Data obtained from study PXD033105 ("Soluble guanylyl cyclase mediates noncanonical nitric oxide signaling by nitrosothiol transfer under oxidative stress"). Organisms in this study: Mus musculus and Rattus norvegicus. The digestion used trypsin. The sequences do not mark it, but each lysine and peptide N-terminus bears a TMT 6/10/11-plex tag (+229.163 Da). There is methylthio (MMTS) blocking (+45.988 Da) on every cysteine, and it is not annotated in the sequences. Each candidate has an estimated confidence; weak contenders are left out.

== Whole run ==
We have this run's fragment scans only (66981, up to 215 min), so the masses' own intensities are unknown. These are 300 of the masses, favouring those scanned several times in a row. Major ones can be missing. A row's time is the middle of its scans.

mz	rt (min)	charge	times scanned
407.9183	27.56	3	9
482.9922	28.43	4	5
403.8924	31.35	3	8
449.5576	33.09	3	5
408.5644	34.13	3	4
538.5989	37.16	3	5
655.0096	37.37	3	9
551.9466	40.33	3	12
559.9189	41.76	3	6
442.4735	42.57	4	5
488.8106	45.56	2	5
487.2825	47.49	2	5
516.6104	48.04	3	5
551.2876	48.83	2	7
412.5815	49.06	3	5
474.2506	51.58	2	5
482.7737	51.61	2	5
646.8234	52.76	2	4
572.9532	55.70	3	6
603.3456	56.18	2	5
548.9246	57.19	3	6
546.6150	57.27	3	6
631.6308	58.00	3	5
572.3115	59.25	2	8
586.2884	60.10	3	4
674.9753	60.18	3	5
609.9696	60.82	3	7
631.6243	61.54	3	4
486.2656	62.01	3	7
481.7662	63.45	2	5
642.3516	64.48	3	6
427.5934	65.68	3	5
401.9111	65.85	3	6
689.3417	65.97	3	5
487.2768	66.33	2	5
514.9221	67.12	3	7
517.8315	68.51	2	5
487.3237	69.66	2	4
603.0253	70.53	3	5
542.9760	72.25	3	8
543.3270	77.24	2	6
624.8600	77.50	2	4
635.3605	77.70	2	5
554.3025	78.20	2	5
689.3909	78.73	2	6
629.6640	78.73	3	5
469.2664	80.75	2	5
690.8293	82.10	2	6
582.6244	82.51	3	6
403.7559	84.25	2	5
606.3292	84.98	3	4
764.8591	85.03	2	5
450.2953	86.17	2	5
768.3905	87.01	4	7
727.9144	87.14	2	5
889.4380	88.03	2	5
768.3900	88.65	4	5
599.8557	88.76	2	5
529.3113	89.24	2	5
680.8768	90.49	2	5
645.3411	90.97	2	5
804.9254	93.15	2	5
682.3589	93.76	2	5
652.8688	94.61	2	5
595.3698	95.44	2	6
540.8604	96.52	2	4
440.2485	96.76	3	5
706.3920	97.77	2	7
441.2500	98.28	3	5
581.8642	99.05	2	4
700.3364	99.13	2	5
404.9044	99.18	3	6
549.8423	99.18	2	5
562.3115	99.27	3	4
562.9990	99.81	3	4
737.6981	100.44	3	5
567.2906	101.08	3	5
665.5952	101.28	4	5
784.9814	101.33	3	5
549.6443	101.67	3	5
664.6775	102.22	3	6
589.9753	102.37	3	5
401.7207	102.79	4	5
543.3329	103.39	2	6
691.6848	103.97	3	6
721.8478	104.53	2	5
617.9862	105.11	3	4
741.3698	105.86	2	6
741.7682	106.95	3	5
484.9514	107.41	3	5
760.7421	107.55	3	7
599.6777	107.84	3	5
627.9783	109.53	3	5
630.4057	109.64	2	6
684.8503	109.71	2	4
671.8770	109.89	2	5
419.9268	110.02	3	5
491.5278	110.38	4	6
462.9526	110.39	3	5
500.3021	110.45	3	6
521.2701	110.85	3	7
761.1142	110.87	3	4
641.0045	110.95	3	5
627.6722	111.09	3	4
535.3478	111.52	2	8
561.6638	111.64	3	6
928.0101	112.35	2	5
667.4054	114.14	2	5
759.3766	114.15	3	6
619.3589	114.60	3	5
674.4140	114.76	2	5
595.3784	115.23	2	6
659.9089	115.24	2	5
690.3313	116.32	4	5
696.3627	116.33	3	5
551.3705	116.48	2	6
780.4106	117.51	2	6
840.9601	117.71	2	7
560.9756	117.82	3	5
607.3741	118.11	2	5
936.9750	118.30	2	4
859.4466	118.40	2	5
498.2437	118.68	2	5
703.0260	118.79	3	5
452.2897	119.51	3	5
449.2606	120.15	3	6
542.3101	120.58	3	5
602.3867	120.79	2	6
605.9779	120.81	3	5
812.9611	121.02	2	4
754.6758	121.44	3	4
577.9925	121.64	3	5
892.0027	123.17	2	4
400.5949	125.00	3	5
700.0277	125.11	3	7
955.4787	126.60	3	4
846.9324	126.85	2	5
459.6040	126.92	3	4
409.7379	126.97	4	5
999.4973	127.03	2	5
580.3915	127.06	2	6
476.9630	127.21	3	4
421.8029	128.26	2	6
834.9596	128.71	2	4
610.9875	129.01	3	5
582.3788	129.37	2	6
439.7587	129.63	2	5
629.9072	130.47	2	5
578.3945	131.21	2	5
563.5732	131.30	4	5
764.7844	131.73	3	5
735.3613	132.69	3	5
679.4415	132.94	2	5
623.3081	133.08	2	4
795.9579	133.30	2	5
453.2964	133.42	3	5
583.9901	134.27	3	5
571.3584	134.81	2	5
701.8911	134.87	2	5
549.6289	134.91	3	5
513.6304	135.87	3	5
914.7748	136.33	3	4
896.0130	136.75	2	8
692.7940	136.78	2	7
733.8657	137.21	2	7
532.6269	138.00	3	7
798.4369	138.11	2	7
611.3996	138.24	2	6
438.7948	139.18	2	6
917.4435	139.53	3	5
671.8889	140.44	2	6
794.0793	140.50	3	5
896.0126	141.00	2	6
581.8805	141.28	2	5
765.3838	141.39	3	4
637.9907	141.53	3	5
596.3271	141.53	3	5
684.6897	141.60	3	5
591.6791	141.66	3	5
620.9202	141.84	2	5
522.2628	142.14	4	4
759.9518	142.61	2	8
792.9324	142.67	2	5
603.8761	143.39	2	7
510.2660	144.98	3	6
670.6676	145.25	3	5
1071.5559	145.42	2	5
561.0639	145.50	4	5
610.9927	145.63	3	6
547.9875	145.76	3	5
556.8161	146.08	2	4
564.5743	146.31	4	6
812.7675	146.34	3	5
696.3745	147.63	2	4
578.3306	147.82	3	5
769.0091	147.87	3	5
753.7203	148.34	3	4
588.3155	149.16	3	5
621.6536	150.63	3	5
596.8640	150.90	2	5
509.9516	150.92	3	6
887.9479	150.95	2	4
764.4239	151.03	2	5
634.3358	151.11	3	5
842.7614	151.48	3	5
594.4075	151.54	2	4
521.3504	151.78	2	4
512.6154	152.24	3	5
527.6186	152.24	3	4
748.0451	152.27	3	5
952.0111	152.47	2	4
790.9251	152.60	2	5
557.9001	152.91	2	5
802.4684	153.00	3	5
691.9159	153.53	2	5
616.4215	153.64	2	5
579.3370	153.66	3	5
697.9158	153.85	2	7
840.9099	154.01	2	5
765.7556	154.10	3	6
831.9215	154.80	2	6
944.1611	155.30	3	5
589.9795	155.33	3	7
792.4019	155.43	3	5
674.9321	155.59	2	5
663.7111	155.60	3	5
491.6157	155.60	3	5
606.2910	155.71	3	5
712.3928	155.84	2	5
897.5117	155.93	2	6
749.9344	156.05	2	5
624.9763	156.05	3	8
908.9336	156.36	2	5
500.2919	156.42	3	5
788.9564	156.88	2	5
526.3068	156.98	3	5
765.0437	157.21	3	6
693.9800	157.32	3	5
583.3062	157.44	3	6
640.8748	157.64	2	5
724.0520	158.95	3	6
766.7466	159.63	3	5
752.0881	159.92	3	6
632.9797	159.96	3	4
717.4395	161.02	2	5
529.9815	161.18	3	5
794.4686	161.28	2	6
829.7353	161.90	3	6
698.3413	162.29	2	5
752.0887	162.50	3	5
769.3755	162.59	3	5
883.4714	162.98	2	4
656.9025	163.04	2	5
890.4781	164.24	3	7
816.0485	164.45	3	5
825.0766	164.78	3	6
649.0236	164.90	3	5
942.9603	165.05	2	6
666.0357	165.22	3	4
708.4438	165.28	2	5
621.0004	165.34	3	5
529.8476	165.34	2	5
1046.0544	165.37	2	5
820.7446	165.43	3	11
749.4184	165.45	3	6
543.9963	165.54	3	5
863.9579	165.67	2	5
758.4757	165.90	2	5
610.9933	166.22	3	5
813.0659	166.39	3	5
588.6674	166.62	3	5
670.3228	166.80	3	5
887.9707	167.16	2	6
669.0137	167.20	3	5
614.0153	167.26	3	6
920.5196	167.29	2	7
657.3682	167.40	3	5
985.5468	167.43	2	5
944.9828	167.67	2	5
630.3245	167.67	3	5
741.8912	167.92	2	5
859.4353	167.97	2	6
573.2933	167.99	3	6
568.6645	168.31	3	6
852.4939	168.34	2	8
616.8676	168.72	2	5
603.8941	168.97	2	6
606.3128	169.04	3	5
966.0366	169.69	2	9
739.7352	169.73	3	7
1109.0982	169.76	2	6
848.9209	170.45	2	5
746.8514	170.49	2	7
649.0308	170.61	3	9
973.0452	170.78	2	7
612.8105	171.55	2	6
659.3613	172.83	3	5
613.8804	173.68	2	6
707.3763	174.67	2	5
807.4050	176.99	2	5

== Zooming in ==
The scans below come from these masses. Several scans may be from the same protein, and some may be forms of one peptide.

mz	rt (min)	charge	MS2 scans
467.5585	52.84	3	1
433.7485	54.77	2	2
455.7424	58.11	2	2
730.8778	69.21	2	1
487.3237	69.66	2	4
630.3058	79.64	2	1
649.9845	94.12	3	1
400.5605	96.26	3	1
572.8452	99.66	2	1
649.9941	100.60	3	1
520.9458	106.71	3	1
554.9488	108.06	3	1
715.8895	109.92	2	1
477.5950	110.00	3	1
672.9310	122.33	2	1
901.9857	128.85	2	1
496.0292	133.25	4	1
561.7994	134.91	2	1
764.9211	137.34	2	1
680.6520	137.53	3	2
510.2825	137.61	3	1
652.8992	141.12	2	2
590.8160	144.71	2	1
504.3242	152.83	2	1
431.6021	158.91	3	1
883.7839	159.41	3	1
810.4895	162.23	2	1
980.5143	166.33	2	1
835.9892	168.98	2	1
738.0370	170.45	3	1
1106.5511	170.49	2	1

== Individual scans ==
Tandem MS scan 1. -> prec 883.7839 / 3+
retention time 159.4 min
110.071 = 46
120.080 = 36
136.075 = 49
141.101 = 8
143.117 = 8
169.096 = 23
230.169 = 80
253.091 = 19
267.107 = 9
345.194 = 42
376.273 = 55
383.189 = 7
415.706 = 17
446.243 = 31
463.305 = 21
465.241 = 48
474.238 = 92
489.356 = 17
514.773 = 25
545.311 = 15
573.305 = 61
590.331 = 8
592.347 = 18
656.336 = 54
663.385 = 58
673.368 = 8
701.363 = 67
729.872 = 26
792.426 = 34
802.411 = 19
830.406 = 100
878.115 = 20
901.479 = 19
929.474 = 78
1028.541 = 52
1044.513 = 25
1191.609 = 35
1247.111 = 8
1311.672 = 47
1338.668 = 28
What it could be:
- DEVQEVVYFPAVDHEAESK: very strong
Source protein: Secernin-1 (Scrn1, Q6AY84, Rattus norvegicus)
Labelled peaks: imm H (110.071), imm F (120.080), imm Y (136.075), int(PA-CO) (141.101), int(PA) (169.096), cleaved tag (230.169), int(DH) (253.091), int(HE) (267.107), b1 (345.194), y1 (376.273), int(PAVD) (383.189), a2 (446.243), y2 (463.305), y6^2 (465.241), b2 (474.238), a3 (545.311), b3 (573.305), y3 (592.347), y10^2 (656.336), y4 (663.385), a4 (673.368), b4 (701.363), y11^2 (729.872), y5 (792.426), a5 (802.411), b5 (830.406), p-NH3^3 (878.115), a6 (901.479), b6 (929.474), b7 (1028.541), y7 (1044.513), b8 (1191.609), y10 (1311.672), b9 (1338.668)

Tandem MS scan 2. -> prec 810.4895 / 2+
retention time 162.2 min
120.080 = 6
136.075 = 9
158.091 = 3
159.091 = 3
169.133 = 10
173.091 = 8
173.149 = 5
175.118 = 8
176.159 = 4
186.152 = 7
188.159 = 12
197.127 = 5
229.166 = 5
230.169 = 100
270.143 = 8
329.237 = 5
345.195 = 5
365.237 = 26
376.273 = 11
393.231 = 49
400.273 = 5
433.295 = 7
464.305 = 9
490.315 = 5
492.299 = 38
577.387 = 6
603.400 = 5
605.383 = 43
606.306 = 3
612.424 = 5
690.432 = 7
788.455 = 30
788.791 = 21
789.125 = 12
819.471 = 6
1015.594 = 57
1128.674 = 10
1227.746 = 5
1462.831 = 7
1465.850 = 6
What it could be:
- YVIPVESGLGK: very strong
Source protein: Apoptotic protease-activating factor 1 (Apaf1, Q9EPV5, Rattus norvegicus)
Labelled peaks: imm Y (136.075), int(PV-CO) (169.133), int(PV) (197.127), cleaved tag (230.169), a1 (365.237), y1 (376.273), b1 (393.231), y2 (433.295), a2 (464.305), b2 (492.299), a3 (577.387), y4 (603.400), b3 (605.383), y5 (690.432), y6 (819.471), y8 (1015.594), y9 (1128.674), y10 (1227.746)

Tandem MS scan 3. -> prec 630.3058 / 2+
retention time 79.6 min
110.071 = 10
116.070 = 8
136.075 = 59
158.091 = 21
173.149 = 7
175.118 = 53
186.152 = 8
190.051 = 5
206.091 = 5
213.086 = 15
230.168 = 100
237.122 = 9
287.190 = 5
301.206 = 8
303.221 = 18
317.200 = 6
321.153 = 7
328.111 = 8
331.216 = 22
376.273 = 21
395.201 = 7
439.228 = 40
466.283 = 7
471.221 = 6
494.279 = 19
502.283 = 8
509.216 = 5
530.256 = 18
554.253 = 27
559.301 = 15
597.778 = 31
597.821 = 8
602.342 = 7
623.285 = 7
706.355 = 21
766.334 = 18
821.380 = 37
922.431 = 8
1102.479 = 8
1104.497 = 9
What it could be:
- TYPDDTYR: very strong
Source protein: Nuclear receptor subfamily 2 group C member 1 (Nr2c1, Q8VIJ4, Rattus norvegicus)
Labelled peaks: imm Y (136.075), y1-NH3 (158.091), y1 (175.118), int(PD) (213.086), cleaved tag (230.168), a1 (303.221), y2-NH3 (321.153), int(PDD) (328.111), b1 (331.216), y3 (439.228), a2 (466.283), b2 (494.279), y4 (554.253), b4 (706.355), y6 (766.334), b5 (821.380), b6 (922.431)

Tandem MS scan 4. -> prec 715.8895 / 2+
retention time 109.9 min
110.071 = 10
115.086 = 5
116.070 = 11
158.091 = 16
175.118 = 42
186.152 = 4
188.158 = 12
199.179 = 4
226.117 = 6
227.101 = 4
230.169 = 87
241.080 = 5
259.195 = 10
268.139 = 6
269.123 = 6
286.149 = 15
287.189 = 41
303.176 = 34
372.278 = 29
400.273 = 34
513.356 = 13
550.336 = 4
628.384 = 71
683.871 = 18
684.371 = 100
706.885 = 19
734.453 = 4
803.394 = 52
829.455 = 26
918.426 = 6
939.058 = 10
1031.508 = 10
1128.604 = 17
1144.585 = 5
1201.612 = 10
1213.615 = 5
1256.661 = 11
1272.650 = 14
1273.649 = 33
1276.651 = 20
What it could be:
- GIIDSNIGEQR: very strong
Source protein: Plasma membrane calcium-transporting ATPase 4 (Atp2b4, Q64542, Rattus norvegicus)
Labelled peaks: y1-NH3 (158.091), y1 (175.118), cleaved tag (230.169), a1 (259.195), y2-NH3 (286.149), b1 (287.189), y2 (303.176), a2 (372.278), b2 (400.273), b3 (513.356), b4 (628.384), p-H2O^2 (706.885), y7 (803.394), b6 (829.455), y8 (918.426), y9 (1031.508), b9 (1128.604), y10 (1144.585), b10 (1256.661)

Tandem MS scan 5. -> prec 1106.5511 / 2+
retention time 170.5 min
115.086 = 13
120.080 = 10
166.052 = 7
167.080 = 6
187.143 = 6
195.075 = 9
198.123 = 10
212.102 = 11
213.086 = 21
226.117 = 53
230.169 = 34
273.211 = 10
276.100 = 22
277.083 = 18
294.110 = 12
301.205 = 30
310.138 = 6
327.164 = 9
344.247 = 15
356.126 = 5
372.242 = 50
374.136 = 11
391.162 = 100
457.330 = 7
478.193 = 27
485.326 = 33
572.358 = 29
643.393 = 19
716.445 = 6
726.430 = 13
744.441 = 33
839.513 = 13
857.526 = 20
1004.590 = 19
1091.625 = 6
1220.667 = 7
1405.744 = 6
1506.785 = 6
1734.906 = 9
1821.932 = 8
What it could be:
- AALSATIFSEGQTLDSPQM(+15.99): very strong
Source protein: Methylthioribose-1-phosphate isomerase (Mri1, Q5HZE4, Rattus norvegicus)
Labelled peaks: imm F (120.080), y1 (166.052), int(PQ-CO) (198.123), int(PQ) (226.117), cleaved tag (230.169), a1 (273.211), y2-H2O (276.100), y2-NH3 (277.083), y2 (294.110), b1 (301.205), y3-CH4SO (327.164), a2 (344.247), b2 (372.242), y3-NH3 (374.136), y3 (391.162), a3 (457.330), y4 (478.193), b3 (485.326), b4 (572.358), b5 (643.393), a6 (716.445), b6-H2O (726.430), b6 (744.441), b7-H2O (839.513), b7 (857.526), b8 (1004.590), b9 (1091.625), b10 (1220.667), b12 (1405.744), b13 (1506.785), b15 (1734.906), b16 (1821.932)

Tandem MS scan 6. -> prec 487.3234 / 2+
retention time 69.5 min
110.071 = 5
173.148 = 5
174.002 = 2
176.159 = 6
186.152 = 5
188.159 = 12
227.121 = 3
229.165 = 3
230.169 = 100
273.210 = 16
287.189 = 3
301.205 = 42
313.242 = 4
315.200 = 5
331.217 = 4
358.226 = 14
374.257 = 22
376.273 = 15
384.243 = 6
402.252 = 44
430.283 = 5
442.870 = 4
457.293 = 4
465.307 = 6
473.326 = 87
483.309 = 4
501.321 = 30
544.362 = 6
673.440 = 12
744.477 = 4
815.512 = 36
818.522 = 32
What it could be: unidentified

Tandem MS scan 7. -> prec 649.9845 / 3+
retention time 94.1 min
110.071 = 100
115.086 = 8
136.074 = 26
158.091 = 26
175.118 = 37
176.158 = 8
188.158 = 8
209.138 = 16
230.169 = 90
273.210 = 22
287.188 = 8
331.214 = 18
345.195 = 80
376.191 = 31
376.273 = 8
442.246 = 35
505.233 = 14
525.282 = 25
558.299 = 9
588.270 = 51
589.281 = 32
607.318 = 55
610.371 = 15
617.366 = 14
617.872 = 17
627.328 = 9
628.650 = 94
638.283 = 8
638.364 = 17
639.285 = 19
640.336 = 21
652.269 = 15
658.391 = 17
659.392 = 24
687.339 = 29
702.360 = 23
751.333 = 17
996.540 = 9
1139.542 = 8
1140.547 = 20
What it could be:
- DPM(+15.99)LLSGTHVM(+15.99)EGSGR: very strong
Source protein: Plasma membrane calcium-transporting ATPase 4 (Atp2b4, Q64542, Rattus norvegicus) (or a close relative)
Labelled peaks: imm H (110.071), y1-NH3 (158.091), y1 (175.118), cleaved tag (230.169), b1 (345.195), y4 (376.191), b2 (442.246), y5 (505.233), b3-CH4SO (525.282), y6-CH4SO (588.270), b3 (589.281), p-CH4SO^3 (628.650), b4-CH4SO (638.364), y6 (652.269), y7-CH4SO (687.339), b4 (702.360), y7 (751.333)

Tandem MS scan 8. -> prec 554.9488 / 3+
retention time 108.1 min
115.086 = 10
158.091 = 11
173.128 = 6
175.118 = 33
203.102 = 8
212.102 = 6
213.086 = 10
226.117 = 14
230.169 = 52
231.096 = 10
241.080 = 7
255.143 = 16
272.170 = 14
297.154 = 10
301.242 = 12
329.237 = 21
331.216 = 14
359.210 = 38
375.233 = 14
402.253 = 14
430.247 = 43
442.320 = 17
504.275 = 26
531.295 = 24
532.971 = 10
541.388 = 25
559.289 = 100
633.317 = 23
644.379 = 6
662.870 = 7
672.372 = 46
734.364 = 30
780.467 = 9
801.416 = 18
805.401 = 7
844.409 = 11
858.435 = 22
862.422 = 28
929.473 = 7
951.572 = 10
What it could be:
- EAELEGATEETVR: very strong
Source protein: Methylthioribose-1-phosphate isomerase (Mri1, Q5HZE4, Rattus norvegicus)
Labelled peaks: y1-NH3 (158.091), y1 (175.118), int(TE-CO) (203.102), int(TE-H2O) (213.086), cleaved tag (230.169), int(TE) (231.096), a1 (331.216), b1 (359.210), y3 (375.233), a2 (402.253), b2 (430.247), y4 (504.275), a3 (531.295), b3 (559.289), y5 (633.317), a4 (644.379), b4 (672.372), y6 (734.364), b5 (801.416), y7 (805.401), y8-H2O (844.409), b6 (858.435), y8 (862.422), b7 (929.473)

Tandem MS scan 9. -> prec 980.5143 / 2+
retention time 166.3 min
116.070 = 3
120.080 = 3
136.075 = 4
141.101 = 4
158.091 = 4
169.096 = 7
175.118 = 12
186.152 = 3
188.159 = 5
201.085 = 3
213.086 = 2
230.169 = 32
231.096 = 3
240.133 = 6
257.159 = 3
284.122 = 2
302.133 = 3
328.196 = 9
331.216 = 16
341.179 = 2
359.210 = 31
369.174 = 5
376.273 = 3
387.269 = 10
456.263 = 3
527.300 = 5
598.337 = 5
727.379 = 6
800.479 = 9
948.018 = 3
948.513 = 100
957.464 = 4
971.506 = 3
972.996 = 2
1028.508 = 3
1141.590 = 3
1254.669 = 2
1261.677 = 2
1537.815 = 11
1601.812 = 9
What it could be:
- EPAAETEALLGM(+15.99)DLVR: very strong
Source protein: Secernin-1 (Scrn1, Q6AY84, Rattus norvegicus)
Labelled peaks: y1-NH3 (158.091), y1 (175.118), cleaved tag (230.169), int(PAA) (240.133), y2-NH3 (257.159), int(AET-H2O) (284.122), int(AET) (302.133), a1 (331.216), b1 (359.210), int(PAAE) (369.174), y3 (387.269), b2 (456.263), b3 (527.300), b4 (598.337), b5 (727.379), p-CH4SO^2 (948.513), b7 (957.464), p-H2O^2 (971.506), b8 (1028.508), b9 (1141.590), b10 (1254.669), y15-CH4SO (1537.815), y15 (1601.812)

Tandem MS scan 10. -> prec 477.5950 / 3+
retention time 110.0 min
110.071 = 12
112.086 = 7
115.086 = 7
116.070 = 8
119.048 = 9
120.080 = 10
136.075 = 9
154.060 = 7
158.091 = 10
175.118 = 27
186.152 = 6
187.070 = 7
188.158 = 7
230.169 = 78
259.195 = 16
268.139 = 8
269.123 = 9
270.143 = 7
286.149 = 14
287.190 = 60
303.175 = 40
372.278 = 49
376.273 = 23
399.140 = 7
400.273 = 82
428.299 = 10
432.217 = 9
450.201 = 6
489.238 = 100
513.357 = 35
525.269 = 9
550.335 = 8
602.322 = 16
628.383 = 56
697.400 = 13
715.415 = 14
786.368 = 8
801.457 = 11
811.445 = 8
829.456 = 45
Same neutral mass as scan 4, in a different charge state and at about the same time. Shared peaks include that scan's b1, b2, b3, b4, b6, y1 and y2.
What it could be:
- GIIDSNIGEQR: very strong
Source protein: Plasma membrane calcium-transporting ATPase 4 (Atp2b4, Q64542, Rattus norvegicus)
Labelled peaks: imm R-NH3 (112.086), y1-NH3 (158.091), y1 (175.118), int(GE) (187.070), cleaved tag (230.169), a1 (259.195), y2-NH3 (286.149), b1 (287.190), y2 (303.175), a2 (372.278), b2 (400.273), y3 (432.217), y4 (489.238), b3 (513.357), y5 (602.322), b4 (628.383), b5-H2O (697.400), b5 (715.415), y7-NH3 (786.368), a6 (801.457), b6-H2O (811.445), b6 (829.456)

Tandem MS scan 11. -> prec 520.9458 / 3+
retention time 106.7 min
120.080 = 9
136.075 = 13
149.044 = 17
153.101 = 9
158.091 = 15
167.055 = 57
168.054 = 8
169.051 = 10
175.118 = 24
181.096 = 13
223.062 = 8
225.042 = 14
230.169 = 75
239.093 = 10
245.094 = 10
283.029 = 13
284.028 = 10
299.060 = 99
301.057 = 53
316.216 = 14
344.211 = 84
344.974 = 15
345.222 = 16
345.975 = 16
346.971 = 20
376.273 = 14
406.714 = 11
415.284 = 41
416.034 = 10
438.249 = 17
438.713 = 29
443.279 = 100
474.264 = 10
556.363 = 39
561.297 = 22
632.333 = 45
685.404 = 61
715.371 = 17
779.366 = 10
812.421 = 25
What it could be:
- NVIEPM(+15.99)ASEGLR: very strong
Source protein: Plasma membrane calcium-transporting ATPase 4 (Atp2b4, Q64542, Rattus norvegicus)
Labelled peaks: y1-NH3 (158.091), y1 (175.118), cleaved tag (230.169), int(PM(+15.99)) (245.094), a1 (316.216), b1 (344.211), y3 (345.222), y8-CH4SO^2 (406.714), a2 (415.284), y8^2 (438.713), b2 (443.279), y4 (474.264), b3 (556.363), y5 (561.297), y6 (632.333), b4 (685.404), y7-CH4SO (715.371), y7 (779.366), y8-CH4SO (812.421)

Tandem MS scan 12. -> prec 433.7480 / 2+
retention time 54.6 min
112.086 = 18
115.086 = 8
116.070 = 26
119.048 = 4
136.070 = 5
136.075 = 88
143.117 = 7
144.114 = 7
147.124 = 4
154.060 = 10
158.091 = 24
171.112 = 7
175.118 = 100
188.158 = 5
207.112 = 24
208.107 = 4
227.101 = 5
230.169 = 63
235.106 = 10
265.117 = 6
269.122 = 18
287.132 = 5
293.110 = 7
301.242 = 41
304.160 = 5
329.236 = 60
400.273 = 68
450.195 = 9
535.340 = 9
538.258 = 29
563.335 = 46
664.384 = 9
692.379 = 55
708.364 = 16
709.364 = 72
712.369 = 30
What it could be: no confident match

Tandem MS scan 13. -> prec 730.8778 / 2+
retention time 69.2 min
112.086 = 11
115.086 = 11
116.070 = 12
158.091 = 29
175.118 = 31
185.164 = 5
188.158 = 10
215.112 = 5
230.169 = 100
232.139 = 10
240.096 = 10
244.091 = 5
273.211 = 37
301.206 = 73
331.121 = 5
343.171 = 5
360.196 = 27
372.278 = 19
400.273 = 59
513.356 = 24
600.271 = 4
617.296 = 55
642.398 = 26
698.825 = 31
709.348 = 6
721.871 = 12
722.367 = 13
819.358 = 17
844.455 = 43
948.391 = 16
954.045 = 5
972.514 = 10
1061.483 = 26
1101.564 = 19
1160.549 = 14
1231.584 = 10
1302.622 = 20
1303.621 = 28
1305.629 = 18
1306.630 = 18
What it could be:
- AVIESDQEQGR: very strong
Source protein: Secernin-1 (Scrn1, Q6AY84, Rattus norvegicus)
Labelled peaks: imm R-NH3 (112.086), y1-NH3 (158.091), y1 (175.118), y2-NH3 (215.112), cleaved tag (230.169), y2 (232.139), int(DQ) (244.091), a1 (273.211), b1 (301.206), int(SDQ) (331.121), y3-NH3 (343.171), y3 (360.196), a2 (372.278), b2 (400.273), b3 (513.356), y5-NH3 (600.271), y5 (617.296), b4 (642.398), p-H2O^2 (721.871), p-NH3^2 (722.367), y7 (819.358), b6 (844.455), y8 (948.391), b7 (972.514), y9 (1061.483), b8 (1101.564), y10 (1160.549)

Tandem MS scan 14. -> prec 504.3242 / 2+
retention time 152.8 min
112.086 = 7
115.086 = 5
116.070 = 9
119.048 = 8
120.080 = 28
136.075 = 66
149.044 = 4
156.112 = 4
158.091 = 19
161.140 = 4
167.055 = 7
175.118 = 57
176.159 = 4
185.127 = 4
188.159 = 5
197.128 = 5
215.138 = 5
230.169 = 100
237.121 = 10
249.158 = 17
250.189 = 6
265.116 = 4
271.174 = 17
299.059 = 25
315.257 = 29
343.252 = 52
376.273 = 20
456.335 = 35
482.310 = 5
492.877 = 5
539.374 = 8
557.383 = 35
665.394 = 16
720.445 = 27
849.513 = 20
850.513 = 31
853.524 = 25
What it could be: unknown

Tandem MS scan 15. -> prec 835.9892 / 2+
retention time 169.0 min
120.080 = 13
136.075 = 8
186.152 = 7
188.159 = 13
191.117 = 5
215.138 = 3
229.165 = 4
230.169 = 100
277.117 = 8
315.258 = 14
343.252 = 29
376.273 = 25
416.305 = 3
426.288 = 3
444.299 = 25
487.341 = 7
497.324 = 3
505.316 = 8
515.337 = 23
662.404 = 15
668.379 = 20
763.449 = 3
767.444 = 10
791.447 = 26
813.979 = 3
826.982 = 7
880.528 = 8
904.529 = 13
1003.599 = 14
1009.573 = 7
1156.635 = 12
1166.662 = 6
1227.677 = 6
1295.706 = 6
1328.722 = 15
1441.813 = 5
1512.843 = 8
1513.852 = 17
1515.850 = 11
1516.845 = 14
What it could be:
- LTAFELVYEK: very strong
Source protein: Methylthioribose-1-phosphate isomerase (Mri1, Q5HZE4, Rattus norvegicus)
Labelled peaks: imm F (120.080), imm Y (136.075), cleaved tag (230.169), int(FE) (277.117), a1 (315.258), b1 (343.252), y1 (376.273), a2 (416.305), b2-H2O (426.288), b2 (444.299), a3 (487.341), b3-H2O (497.324), y2 (505.316), b3 (515.337), b4 (662.404), y3 (668.379), a5 (763.449), y4 (767.444), b5 (791.447), p-H2O^2 (826.982), y5 (880.528), b6 (904.529), b7 (1003.599), y6 (1009.573), y7 (1156.635), b8 (1166.662), y8 (1227.677), b9 (1295.706), y9 (1328.722)

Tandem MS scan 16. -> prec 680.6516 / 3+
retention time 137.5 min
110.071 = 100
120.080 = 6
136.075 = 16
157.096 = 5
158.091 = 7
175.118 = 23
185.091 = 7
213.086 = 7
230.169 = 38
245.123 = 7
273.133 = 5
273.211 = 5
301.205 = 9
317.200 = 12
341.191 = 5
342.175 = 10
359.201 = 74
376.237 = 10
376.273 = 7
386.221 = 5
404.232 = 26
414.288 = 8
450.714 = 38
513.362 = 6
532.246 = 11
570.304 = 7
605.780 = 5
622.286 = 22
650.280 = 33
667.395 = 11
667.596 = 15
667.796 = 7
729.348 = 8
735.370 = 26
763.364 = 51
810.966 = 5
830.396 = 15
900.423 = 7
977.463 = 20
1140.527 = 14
What it could be:
- SSPCIHYFTGTPDPSR: very strong
Source protein: Secernin-1 (Scrn1, Q6AY84, Rattus norvegicus)
Labelled peaks: imm H (110.071), imm F (120.080), imm Y (136.075), int(SP-CO) (157.096), y1-NH3 (158.091), y1 (175.118), int(SP) (185.091), int(PD) (213.086), cleaved tag (230.169), y2-NH3 (245.123), b1 (317.200), y3-H2O (341.191), y3-NH3 (342.175), y3 (359.201), a2 (376.237), b2-H2O (386.221), b2 (404.232), b6^2 (450.714), b7^2 (532.246), b8^2 (605.780), a4 (622.286), b4 (650.280), y7 (729.348), a5 (735.370), b5 (763.364), y8 (830.396), b6 (900.423), y9 (977.463), y10 (1140.527)

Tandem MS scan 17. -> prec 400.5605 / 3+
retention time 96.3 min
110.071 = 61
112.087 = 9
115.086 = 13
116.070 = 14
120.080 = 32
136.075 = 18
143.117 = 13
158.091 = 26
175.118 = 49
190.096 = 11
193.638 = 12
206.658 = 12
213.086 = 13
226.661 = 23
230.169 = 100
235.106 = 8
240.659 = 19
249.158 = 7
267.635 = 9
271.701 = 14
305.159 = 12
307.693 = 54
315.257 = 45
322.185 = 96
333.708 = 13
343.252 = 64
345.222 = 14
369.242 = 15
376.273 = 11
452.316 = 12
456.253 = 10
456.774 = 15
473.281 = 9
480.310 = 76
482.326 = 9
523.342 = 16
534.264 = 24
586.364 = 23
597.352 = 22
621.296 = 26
What it could be:
- IHVSPDFR: very strong
Source protein: Apoptotic protease-activating factor 1 (Apaf1, Q9EPV5, Rattus norvegicus)
Labelled peaks: imm H (110.071), imm R-NH3 (112.087), imm F (120.080), y1-NH3 (158.091), y1 (175.118), int(PD) (213.086), cleaved tag (230.169), b2^2 (240.659), y4^2 (267.635), y2-NH3 (305.159), a1 (315.257), y2 (322.185), b4^2 (333.708), b1 (343.252), a2 (452.316), b2 (480.310), y4 (534.264), y5 (621.296)

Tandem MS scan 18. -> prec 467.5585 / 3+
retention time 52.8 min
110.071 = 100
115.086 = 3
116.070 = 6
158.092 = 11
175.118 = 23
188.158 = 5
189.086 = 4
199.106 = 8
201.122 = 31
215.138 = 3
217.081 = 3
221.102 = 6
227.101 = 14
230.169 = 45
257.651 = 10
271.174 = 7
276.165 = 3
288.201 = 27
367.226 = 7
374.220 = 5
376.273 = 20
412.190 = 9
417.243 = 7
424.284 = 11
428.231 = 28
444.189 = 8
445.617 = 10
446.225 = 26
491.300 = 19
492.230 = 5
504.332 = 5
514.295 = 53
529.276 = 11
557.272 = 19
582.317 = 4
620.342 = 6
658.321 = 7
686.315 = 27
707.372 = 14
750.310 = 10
What it could be:
- M(+15.99)DEEHPELR: very strong
Source protein: Secernin-1 (Scrn1, Q6AY84, Rattus norvegicus)
Labelled peaks: imm H (110.071), y1-NH3 (158.092), y1 (175.118), int(PE-CO) (199.106), int(PE) (227.101), cleaved tag (230.169), y4^2 (257.651), y2-NH3 (271.174), y2 (288.201), y3 (417.243), b2-CH4SO (428.231), b5^2 (444.189), p-CH4SO^3 (446.225), b2 (492.230), y4 (514.295), b3-CH4SO (557.272), b4-CH4SO (686.315), b4 (750.310)

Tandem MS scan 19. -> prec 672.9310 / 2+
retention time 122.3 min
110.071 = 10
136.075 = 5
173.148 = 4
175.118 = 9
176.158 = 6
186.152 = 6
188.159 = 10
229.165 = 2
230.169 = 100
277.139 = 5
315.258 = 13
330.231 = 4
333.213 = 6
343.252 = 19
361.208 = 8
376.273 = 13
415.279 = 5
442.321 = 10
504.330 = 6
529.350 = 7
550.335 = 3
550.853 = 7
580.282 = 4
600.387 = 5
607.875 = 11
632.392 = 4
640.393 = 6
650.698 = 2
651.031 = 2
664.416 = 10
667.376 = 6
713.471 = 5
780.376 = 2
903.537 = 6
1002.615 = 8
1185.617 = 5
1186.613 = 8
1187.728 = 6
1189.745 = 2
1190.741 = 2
What it could be:
- LVSAIQQK: very strong
Source protein: Apoptotic protease-activating factor 1 (Apaf1, Q9EPV5, Rattus norvegicus)
Labelled peaks: cleaved tag (230.169), a1 (315.258), b1 (343.252), y1 (376.273), b2 (442.321), y2 (504.330), b3 (529.350), b4 (600.387), y3 (632.392), p-NH3^2 (664.416), b5 (713.471), y6 (903.537), y7 (1002.615)

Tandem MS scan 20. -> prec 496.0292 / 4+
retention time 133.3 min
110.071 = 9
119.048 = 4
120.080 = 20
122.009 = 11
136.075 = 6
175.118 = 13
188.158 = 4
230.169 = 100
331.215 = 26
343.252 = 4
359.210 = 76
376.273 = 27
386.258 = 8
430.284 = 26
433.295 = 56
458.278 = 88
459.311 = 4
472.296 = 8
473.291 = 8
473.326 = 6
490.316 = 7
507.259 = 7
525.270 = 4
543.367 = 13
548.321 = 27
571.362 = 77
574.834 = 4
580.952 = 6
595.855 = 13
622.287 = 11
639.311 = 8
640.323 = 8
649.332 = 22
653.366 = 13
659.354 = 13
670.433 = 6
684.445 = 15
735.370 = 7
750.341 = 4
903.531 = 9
What it could be:
- EVILCKDQDGK: very strong
Source protein: Syntenin-1 (Sdcbp, Q9JI92, Rattus norvegicus)
Labelled peaks: cleaved tag (230.169), a1 (331.215), b1 (359.210), y1 (376.273), a2 (430.284), y2 (433.295), b2 (458.278), int(KD) (473.291), int(CK) (507.259), a3 (543.367), y3 (548.321), b3 (571.362), y6^2 (574.834), b6^2 (595.855), int(CKD) (622.287), y7-H2O^2 (640.323), y7^2 (649.332), b7^2 (653.366), y4-NH3 (659.354), b4 (684.445), int(LCKD) (735.370), int(CKDQ) (750.341)

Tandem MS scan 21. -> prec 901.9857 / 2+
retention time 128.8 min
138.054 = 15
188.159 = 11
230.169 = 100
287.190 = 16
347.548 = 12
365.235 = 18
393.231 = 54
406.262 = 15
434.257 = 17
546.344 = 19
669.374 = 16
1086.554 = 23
What it could be: not identified

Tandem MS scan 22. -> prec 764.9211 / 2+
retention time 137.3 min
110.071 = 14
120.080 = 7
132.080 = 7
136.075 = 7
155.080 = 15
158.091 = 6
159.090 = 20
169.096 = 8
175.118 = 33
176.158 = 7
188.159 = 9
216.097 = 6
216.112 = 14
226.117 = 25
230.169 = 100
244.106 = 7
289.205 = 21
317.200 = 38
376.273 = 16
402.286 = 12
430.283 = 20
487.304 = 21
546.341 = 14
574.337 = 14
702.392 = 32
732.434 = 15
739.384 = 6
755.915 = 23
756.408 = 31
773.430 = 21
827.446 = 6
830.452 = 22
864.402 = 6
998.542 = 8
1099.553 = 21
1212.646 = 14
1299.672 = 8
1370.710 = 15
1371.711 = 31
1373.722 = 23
What it could be:
- SLGSQAGPALGWR: very strong
Source protein: Protein O-linked-mannose beta-1,2-N-acetylglucosaminyltransferase 1 (Pomgnt1, Q5XIN7, Rattus norvegicus)
Labelled peaks: int(GP) (155.080), y1-NH3 (158.091), imm W (159.090), int(PA) (169.096), y1 (175.118), int(SQ) (216.097), int(GW-CO) (216.112), int(AGP) (226.117), cleaved tag (230.169), int(GW) (244.106), a1 (289.205), b1 (317.200), a2 (402.286), b2 (430.283), b3 (487.304), a4 (546.341), b4 (574.337), b5 (702.392), y7-NH3 (739.384), p-H2O^2 (755.915), y7 (756.408), b6 (773.430), y8 (827.446), b7 (830.452), b9 (998.542), y11 (1099.553), y12 (1212.646)

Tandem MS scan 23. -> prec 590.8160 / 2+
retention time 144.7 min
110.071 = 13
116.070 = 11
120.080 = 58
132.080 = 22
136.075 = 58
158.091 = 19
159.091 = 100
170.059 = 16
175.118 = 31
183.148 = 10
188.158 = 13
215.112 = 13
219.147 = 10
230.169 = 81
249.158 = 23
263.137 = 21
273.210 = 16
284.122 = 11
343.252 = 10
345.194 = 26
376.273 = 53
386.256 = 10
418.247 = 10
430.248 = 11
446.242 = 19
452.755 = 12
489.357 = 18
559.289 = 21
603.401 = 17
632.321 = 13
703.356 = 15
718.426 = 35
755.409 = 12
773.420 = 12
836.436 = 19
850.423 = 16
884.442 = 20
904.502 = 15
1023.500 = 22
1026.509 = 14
What it could be:
- DTWAFVGR: very strong
Source protein: Protein O-linked-mannose beta-1,2-N-acetylglucosaminyltransferase 1 (Pomgnt1, Q5XIN7, Rattus norvegicus)
Labelled peaks: imm F (120.080), y1-NH3 (158.091), imm W (159.091), y1 (175.118), y2-NH3 (215.112), cleaved tag (230.169), b1 (345.194), a2 (418.247), b2 (446.242), b3 (632.321), b4 (703.356), y7 (836.436), b5 (850.423)

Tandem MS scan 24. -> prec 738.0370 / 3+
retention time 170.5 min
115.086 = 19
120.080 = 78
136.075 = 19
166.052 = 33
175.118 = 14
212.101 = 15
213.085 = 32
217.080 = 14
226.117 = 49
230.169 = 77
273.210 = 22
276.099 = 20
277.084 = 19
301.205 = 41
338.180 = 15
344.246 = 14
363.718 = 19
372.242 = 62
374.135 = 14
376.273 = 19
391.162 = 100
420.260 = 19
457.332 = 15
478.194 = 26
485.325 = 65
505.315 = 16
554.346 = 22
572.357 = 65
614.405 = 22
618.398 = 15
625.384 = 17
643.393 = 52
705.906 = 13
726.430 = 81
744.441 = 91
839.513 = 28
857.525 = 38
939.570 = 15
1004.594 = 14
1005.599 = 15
The same neutral mass as scan 5, at another charge and at about the same time. The peaks in common include that scan's b4, b5, b6, b7, b8, y1, y3 and y4.
What it could be:
- AALSATIFSEGQTLDSPQM(+15.99): very strong
Source protein: Methylthioribose-1-phosphate isomerase (Mri1, Q5HZE4, Rattus norvegicus)
Labelled peaks: imm F (120.080), y1 (166.052), int(SE) (217.080), int(PQ) (226.117), cleaved tag (230.169), a1 (273.210), y2-H2O (276.099), y2-NH3 (277.084), b1 (301.205), a2 (344.246), b2 (372.242), y3-NH3 (374.135), y3 (391.162), a3 (457.332), y4 (478.194), b3 (485.325), b4-H2O (554.346), b4 (572.357), b5-H2O (625.384), b5 (643.393), b6-H2O (726.430), b6 (744.441), b7-H2O (839.513), b7 (857.525), b8 (1004.594), b8 M+1 (1005.599)

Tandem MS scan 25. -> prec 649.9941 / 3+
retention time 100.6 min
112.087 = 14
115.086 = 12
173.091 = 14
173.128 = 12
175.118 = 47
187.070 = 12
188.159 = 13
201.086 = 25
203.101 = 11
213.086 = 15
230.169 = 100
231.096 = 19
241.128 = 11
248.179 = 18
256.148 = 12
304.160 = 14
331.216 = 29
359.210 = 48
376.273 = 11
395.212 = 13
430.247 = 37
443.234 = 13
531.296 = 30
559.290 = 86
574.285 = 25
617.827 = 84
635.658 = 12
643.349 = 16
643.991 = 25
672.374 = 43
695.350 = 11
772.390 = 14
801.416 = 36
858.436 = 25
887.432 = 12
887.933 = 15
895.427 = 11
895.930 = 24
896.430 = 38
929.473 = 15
Against scan 8, the neutral mass is about 285.14 Da heavier. Recurring here: scan 8's b1, b2, b3, b4, b5, b6, b7 and y1.
What it could be:
- EAELEGATEETVRER: very strong
Source protein: Methylthioribose-1-phosphate isomerase (Mri1, Q5HZE4, Rattus norvegicus)
Labelled peaks: imm R-NH3 (112.087), int(AT) (173.091), y1 (175.118), int(EG) (187.070), int(AE) (201.086), int(TE-CO) (203.101), int(TE-H2O) (213.086), cleaved tag (230.169), int(TE) (231.096), y2 (304.160), a1 (331.216), b1 (359.210), y6^2 (395.212), b2 (430.247), y3-NH3 (443.234), a3 (531.296), b3 (559.290), y10^2 (574.285), y5-NH3 (643.349), p-H2O^3 (643.991), b4 (672.374), y12^2 (695.350), y6-NH3 (772.390), b5 (801.416), b6 (858.436), b14^2 (887.432), b14^2 M+1 (887.933), b7 (929.473)

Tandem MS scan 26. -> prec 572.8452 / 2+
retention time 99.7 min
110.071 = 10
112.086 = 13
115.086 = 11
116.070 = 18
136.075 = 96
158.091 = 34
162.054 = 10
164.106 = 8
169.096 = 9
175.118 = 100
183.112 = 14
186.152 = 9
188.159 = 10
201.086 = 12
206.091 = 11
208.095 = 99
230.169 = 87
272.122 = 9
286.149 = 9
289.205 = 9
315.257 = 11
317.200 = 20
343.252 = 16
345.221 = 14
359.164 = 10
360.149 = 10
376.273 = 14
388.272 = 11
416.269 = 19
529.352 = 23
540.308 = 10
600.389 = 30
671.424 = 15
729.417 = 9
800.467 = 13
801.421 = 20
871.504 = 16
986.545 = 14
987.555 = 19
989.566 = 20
What it could be:
- SVLAAEAVR: very strong
Source protein: Apoptotic protease-activating factor 1 (Apaf1, Q9EPV5, Rattus norvegicus)
Labelled peaks: imm R-NH3 (112.086), y1-NH3 (158.091), y1 (175.118), cleaved tag (230.169), int(AAE) (272.122), a1 (289.205), b1 (317.200), y3 (345.221), a2 (388.272), b2 (416.269), b3 (529.352), b4 (600.389), b5 (671.424), y7 (729.417), b6 (800.467), b7 (871.504)

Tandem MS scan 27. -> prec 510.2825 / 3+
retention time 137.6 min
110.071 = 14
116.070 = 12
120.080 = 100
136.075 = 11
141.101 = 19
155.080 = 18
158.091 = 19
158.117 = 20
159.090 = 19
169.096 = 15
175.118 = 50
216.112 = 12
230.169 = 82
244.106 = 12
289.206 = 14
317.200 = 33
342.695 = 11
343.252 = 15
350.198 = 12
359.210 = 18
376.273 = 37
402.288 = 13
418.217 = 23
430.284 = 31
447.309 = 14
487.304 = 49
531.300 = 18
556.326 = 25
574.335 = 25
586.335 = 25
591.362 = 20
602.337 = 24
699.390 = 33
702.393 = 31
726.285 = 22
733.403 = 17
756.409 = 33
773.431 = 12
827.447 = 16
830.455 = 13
The same neutral mass as scan 22, at another charge and at about the same time. The peaks in common include that scan's b3, b4, b5, b6, b7, y1, y7 and y8.
What it could be:
- SLGSQAGPALGWR: very strong
Source protein: Protein O-linked-mannose beta-1,2-N-acetylglucosaminyltransferase 1 (Pomgnt1, Q5XIN7, Rattus norvegicus)
Labelled peaks: int(PA-CO) (141.101), int(GP) (155.080), y1-NH3 (158.091), imm W (159.090), int(PA) (169.096), y1 (175.118), int(GW-CO) (216.112), cleaved tag (230.169), int(GW) (244.106), a1 (289.206), b1 (317.200), y6^2 (350.198), a2 (402.288), y3 (418.217), b2 (430.284), b3 (487.304), y4 (531.300), b4-H2O (556.326), b4 (574.335), y5 (602.337), y6 (699.390), b5 (702.393), y7 (756.409), b6 (773.431), y8 (827.447), b7 (830.455)

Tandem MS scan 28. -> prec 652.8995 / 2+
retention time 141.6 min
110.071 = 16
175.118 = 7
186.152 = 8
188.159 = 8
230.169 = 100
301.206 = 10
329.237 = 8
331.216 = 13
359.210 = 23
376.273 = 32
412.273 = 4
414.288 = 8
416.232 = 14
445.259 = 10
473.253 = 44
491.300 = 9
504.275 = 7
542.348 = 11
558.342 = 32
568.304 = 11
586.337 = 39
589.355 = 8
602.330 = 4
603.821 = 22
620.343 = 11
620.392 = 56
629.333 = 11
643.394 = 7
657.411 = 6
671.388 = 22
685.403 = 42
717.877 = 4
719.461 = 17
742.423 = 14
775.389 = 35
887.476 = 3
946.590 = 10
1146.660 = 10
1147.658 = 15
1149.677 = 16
What it could be:
- EGGIVPFK: very strong
Source protein: Plasma membrane calcium-transporting ATPase 4 (Atp2b4, Q64542, Rattus norvegicus)
Labelled peaks: cleaved tag (230.169), a1 (331.216), b1 (359.210), y1 (376.273), b2 (416.232), a3 (445.259), b3 (473.253), a4 (558.342), b4 (586.337), y3 (620.392), a5 (657.411), b5 (685.403), y4 (719.461), y7 (946.590)
Likely also present: ALQEAHQQALDDLQAEEDK [z=4] - b2 (414.288), y2 (491.300), b3 (542.348), y3 (620.343), b4 (671.388), b5 (742.423)

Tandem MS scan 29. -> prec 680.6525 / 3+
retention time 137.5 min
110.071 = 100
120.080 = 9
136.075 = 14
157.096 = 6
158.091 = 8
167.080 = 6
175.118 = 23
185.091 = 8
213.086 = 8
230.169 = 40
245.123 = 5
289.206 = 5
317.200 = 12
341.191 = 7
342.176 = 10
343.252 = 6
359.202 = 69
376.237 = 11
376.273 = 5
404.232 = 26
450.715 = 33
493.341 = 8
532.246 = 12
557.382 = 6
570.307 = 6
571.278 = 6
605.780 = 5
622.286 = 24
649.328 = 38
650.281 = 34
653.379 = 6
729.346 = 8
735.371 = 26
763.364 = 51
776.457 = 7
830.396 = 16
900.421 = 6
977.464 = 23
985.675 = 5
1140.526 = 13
The same precursor as scan 16 and at about the same time. Shared peaks include that scan's b7^2, b8^2, y1, y3, y7, y8, y9 and y10.
What it could be:
- SSPCIHYFTGTPDPSR: very strong
Source protein: Secernin-1 (Scrn1, Q6AY84, Rattus norvegicus)
Labelled peaks: imm H (110.071), imm F (120.080), imm Y (136.075), int(SP-CO) (157.096), y1-NH3 (158.091), int(SP-H2O) (167.080), y1 (175.118), int(SP) (185.091), int(PD) (213.086), cleaved tag (230.169), y2-NH3 (245.123), a1 (289.206), b1 (317.200), y3-H2O (341.191), y3-NH3 (342.176), y3 (359.202), a2 (376.237), b2 (404.232), b6^2 (450.715), b7^2 (532.246), y5 (571.278), b8^2 (605.780), a4 (622.286), b4 (650.281), y7 (729.346), a5 (735.371), b5 (763.364), y8 (830.396), b6 (900.421), y9 (977.464), y10 (1140.526)

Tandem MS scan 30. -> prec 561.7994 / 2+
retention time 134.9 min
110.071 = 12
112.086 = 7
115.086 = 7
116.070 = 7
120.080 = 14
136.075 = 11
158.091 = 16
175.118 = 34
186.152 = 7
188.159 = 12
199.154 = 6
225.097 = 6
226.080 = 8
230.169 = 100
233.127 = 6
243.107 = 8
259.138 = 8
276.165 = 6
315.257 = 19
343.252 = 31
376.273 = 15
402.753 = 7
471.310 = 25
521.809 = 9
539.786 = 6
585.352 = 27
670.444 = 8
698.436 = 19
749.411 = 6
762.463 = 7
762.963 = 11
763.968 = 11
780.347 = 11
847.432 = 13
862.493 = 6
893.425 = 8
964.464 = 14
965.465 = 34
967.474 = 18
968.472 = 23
What it could be:
- LQNLCTR: very strong
Source protein: Apoptotic protease-activating factor 1 (Apaf1, Q9EPV5, Rattus norvegicus)
Labelled peaks: imm R-NH3 (112.086), y1-NH3 (158.091), y1 (175.118), cleaved tag (230.169), y2-NH3 (259.138), y2 (276.165), a1 (315.257), b1 (343.252), b2 (471.310), b3 (585.352), a4 (670.444), b4 (698.436), y6 (780.347), b5 (847.432)

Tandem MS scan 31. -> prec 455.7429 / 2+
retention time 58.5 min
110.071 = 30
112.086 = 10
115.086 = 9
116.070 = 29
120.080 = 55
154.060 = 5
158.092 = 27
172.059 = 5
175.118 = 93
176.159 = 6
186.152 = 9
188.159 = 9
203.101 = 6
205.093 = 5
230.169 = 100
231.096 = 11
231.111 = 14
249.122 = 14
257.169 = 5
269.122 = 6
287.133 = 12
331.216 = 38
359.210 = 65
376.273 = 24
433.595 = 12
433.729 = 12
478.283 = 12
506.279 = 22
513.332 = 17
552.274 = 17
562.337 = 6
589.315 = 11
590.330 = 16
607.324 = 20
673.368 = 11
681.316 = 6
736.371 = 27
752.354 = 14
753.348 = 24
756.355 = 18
What it could be: unassigned

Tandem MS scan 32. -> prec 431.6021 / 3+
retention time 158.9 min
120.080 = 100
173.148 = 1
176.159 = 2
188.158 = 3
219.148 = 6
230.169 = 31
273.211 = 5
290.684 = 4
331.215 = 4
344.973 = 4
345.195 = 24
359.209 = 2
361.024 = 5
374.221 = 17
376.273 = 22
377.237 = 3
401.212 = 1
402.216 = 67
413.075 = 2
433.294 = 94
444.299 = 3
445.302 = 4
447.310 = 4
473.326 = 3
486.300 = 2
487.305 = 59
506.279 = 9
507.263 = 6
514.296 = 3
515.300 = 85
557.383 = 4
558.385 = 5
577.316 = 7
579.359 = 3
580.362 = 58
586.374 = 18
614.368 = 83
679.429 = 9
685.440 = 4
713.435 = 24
What it could be:
- DGLVVFGK: very strong
Source protein: Secernin-1 (Scrn1, Q6AY84, Rattus norvegicus)
Labelled peaks: imm F (120.080), cleaved tag (230.169), y3^2 (290.684), b1 (345.195), a2 (374.221), y1 (376.273), b2 (402.216), y2 (433.294), a3 (487.305), b3 (515.300), y3 (580.362), a4 (586.374), b4 (614.368), y4 (679.429), a5 (685.440), b5 (713.435)

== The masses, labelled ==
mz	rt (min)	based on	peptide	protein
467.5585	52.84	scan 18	M(+15.99)DEEHPELR	Scrn1
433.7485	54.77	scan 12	unlabelled	-
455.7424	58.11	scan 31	unlabelled	-
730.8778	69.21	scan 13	AVIESDQEQGR	Scrn1
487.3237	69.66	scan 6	unlabelled	-
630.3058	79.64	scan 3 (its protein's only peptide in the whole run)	TYPDDTYR	Nr2c1 (rests on one peptide)
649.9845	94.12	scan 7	DPM(+15.99)LLSGTHVM(+15.99)EGSGR	Atp2b4 (or a close relative)
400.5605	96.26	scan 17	IHVSPDFR	Apaf1
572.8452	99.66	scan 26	SVLAAEAVR	Apaf1
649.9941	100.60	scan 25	EAELEGATEETVRER	Mri1
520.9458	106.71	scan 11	NVIEPM(+15.99)ASEGLR	Atp2b4
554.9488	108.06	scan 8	EAELEGATEETVR	Mri1
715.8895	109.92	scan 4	GIIDSNIGEQR	Atp2b4
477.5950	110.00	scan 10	GIIDSNIGEQR	Atp2b4
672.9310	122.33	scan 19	LVSAIQQK	Apaf1
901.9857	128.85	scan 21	unlabelled	-
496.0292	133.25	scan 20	EVILCKDQDGK	Sdcbp
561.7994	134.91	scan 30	LQNLCTR	Apaf1
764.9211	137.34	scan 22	SLGSQAGPALGWR	Pomgnt1
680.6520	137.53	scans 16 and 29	SSPCIHYFTGTPDPSR	Scrn1
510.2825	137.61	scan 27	SLGSQAGPALGWR	Pomgnt1
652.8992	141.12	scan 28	EGGIVPFK	Atp2b4
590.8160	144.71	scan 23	DTWAFVGR	Pomgnt1
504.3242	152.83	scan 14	unlabelled	-
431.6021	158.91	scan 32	DGLVVFGK	Scrn1
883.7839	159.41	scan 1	DEVQEVVYFPAVDHEAESK	Scrn1
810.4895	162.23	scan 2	YVIPVESGLGK	Apaf1
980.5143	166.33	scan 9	EPAAETEALLGM(+15.99)DLVR	Scrn1
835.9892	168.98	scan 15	LTAFELVYEK	Mri1
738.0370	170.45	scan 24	AALSATIFSEGQTLDSPQM(+15.99)	Mri1
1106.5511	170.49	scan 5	AALSATIFSEGQTLDSPQM(+15.99)	Mri1

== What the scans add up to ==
- Scans 1, 9, 13, 16, 18, 29 and 32: 6 peptides of Secernin-1 (Scrn1, Q6AY84, Rattus norvegicus). These scans cover residues 19-26, 33-51, 99-114, 197-205, 287-302 and 356-366 of its 414 residues.
- Scans 2, 17, 19, 26 and 30: 5 peptides of Apoptotic protease-activating factor 1 (Apaf1, Q9EPV5, Rattus norvegicus). These scans cover residues 132-139, 161-169, 199-205, 278-288 and 1224-1231 of its 1249 residues.
- Scans 4, 7, 10, 11 and 28: 4 peptides of Plasma membrane calcium-transporting ATPase 4 (Atp2b4, Q64542, Rattus norvegicus). These scans cover residues 253-268, 608-615, 625-636 and 767-777 of its 1203 residues. 1 of the peptides could also come from a close relative.
- Scans 5, 8, 15, 24 and 25: 4 peptides of Methylthioribose-1-phosphate isomerase (Mri1, Q5HZE4, Rattus norvegicus). These scans cover residues 110-124, 211-220 and 351-369 of its 369 residues.
- Scans 22, 23 and 27: 2 peptides of Protein O-linked-mannose beta-1,2-N-acetylglucosaminyltransferase 1 (Pomgnt1, Q5XIN7, Rattus norvegicus). These scans cover residues 195-215 of its 660 residues.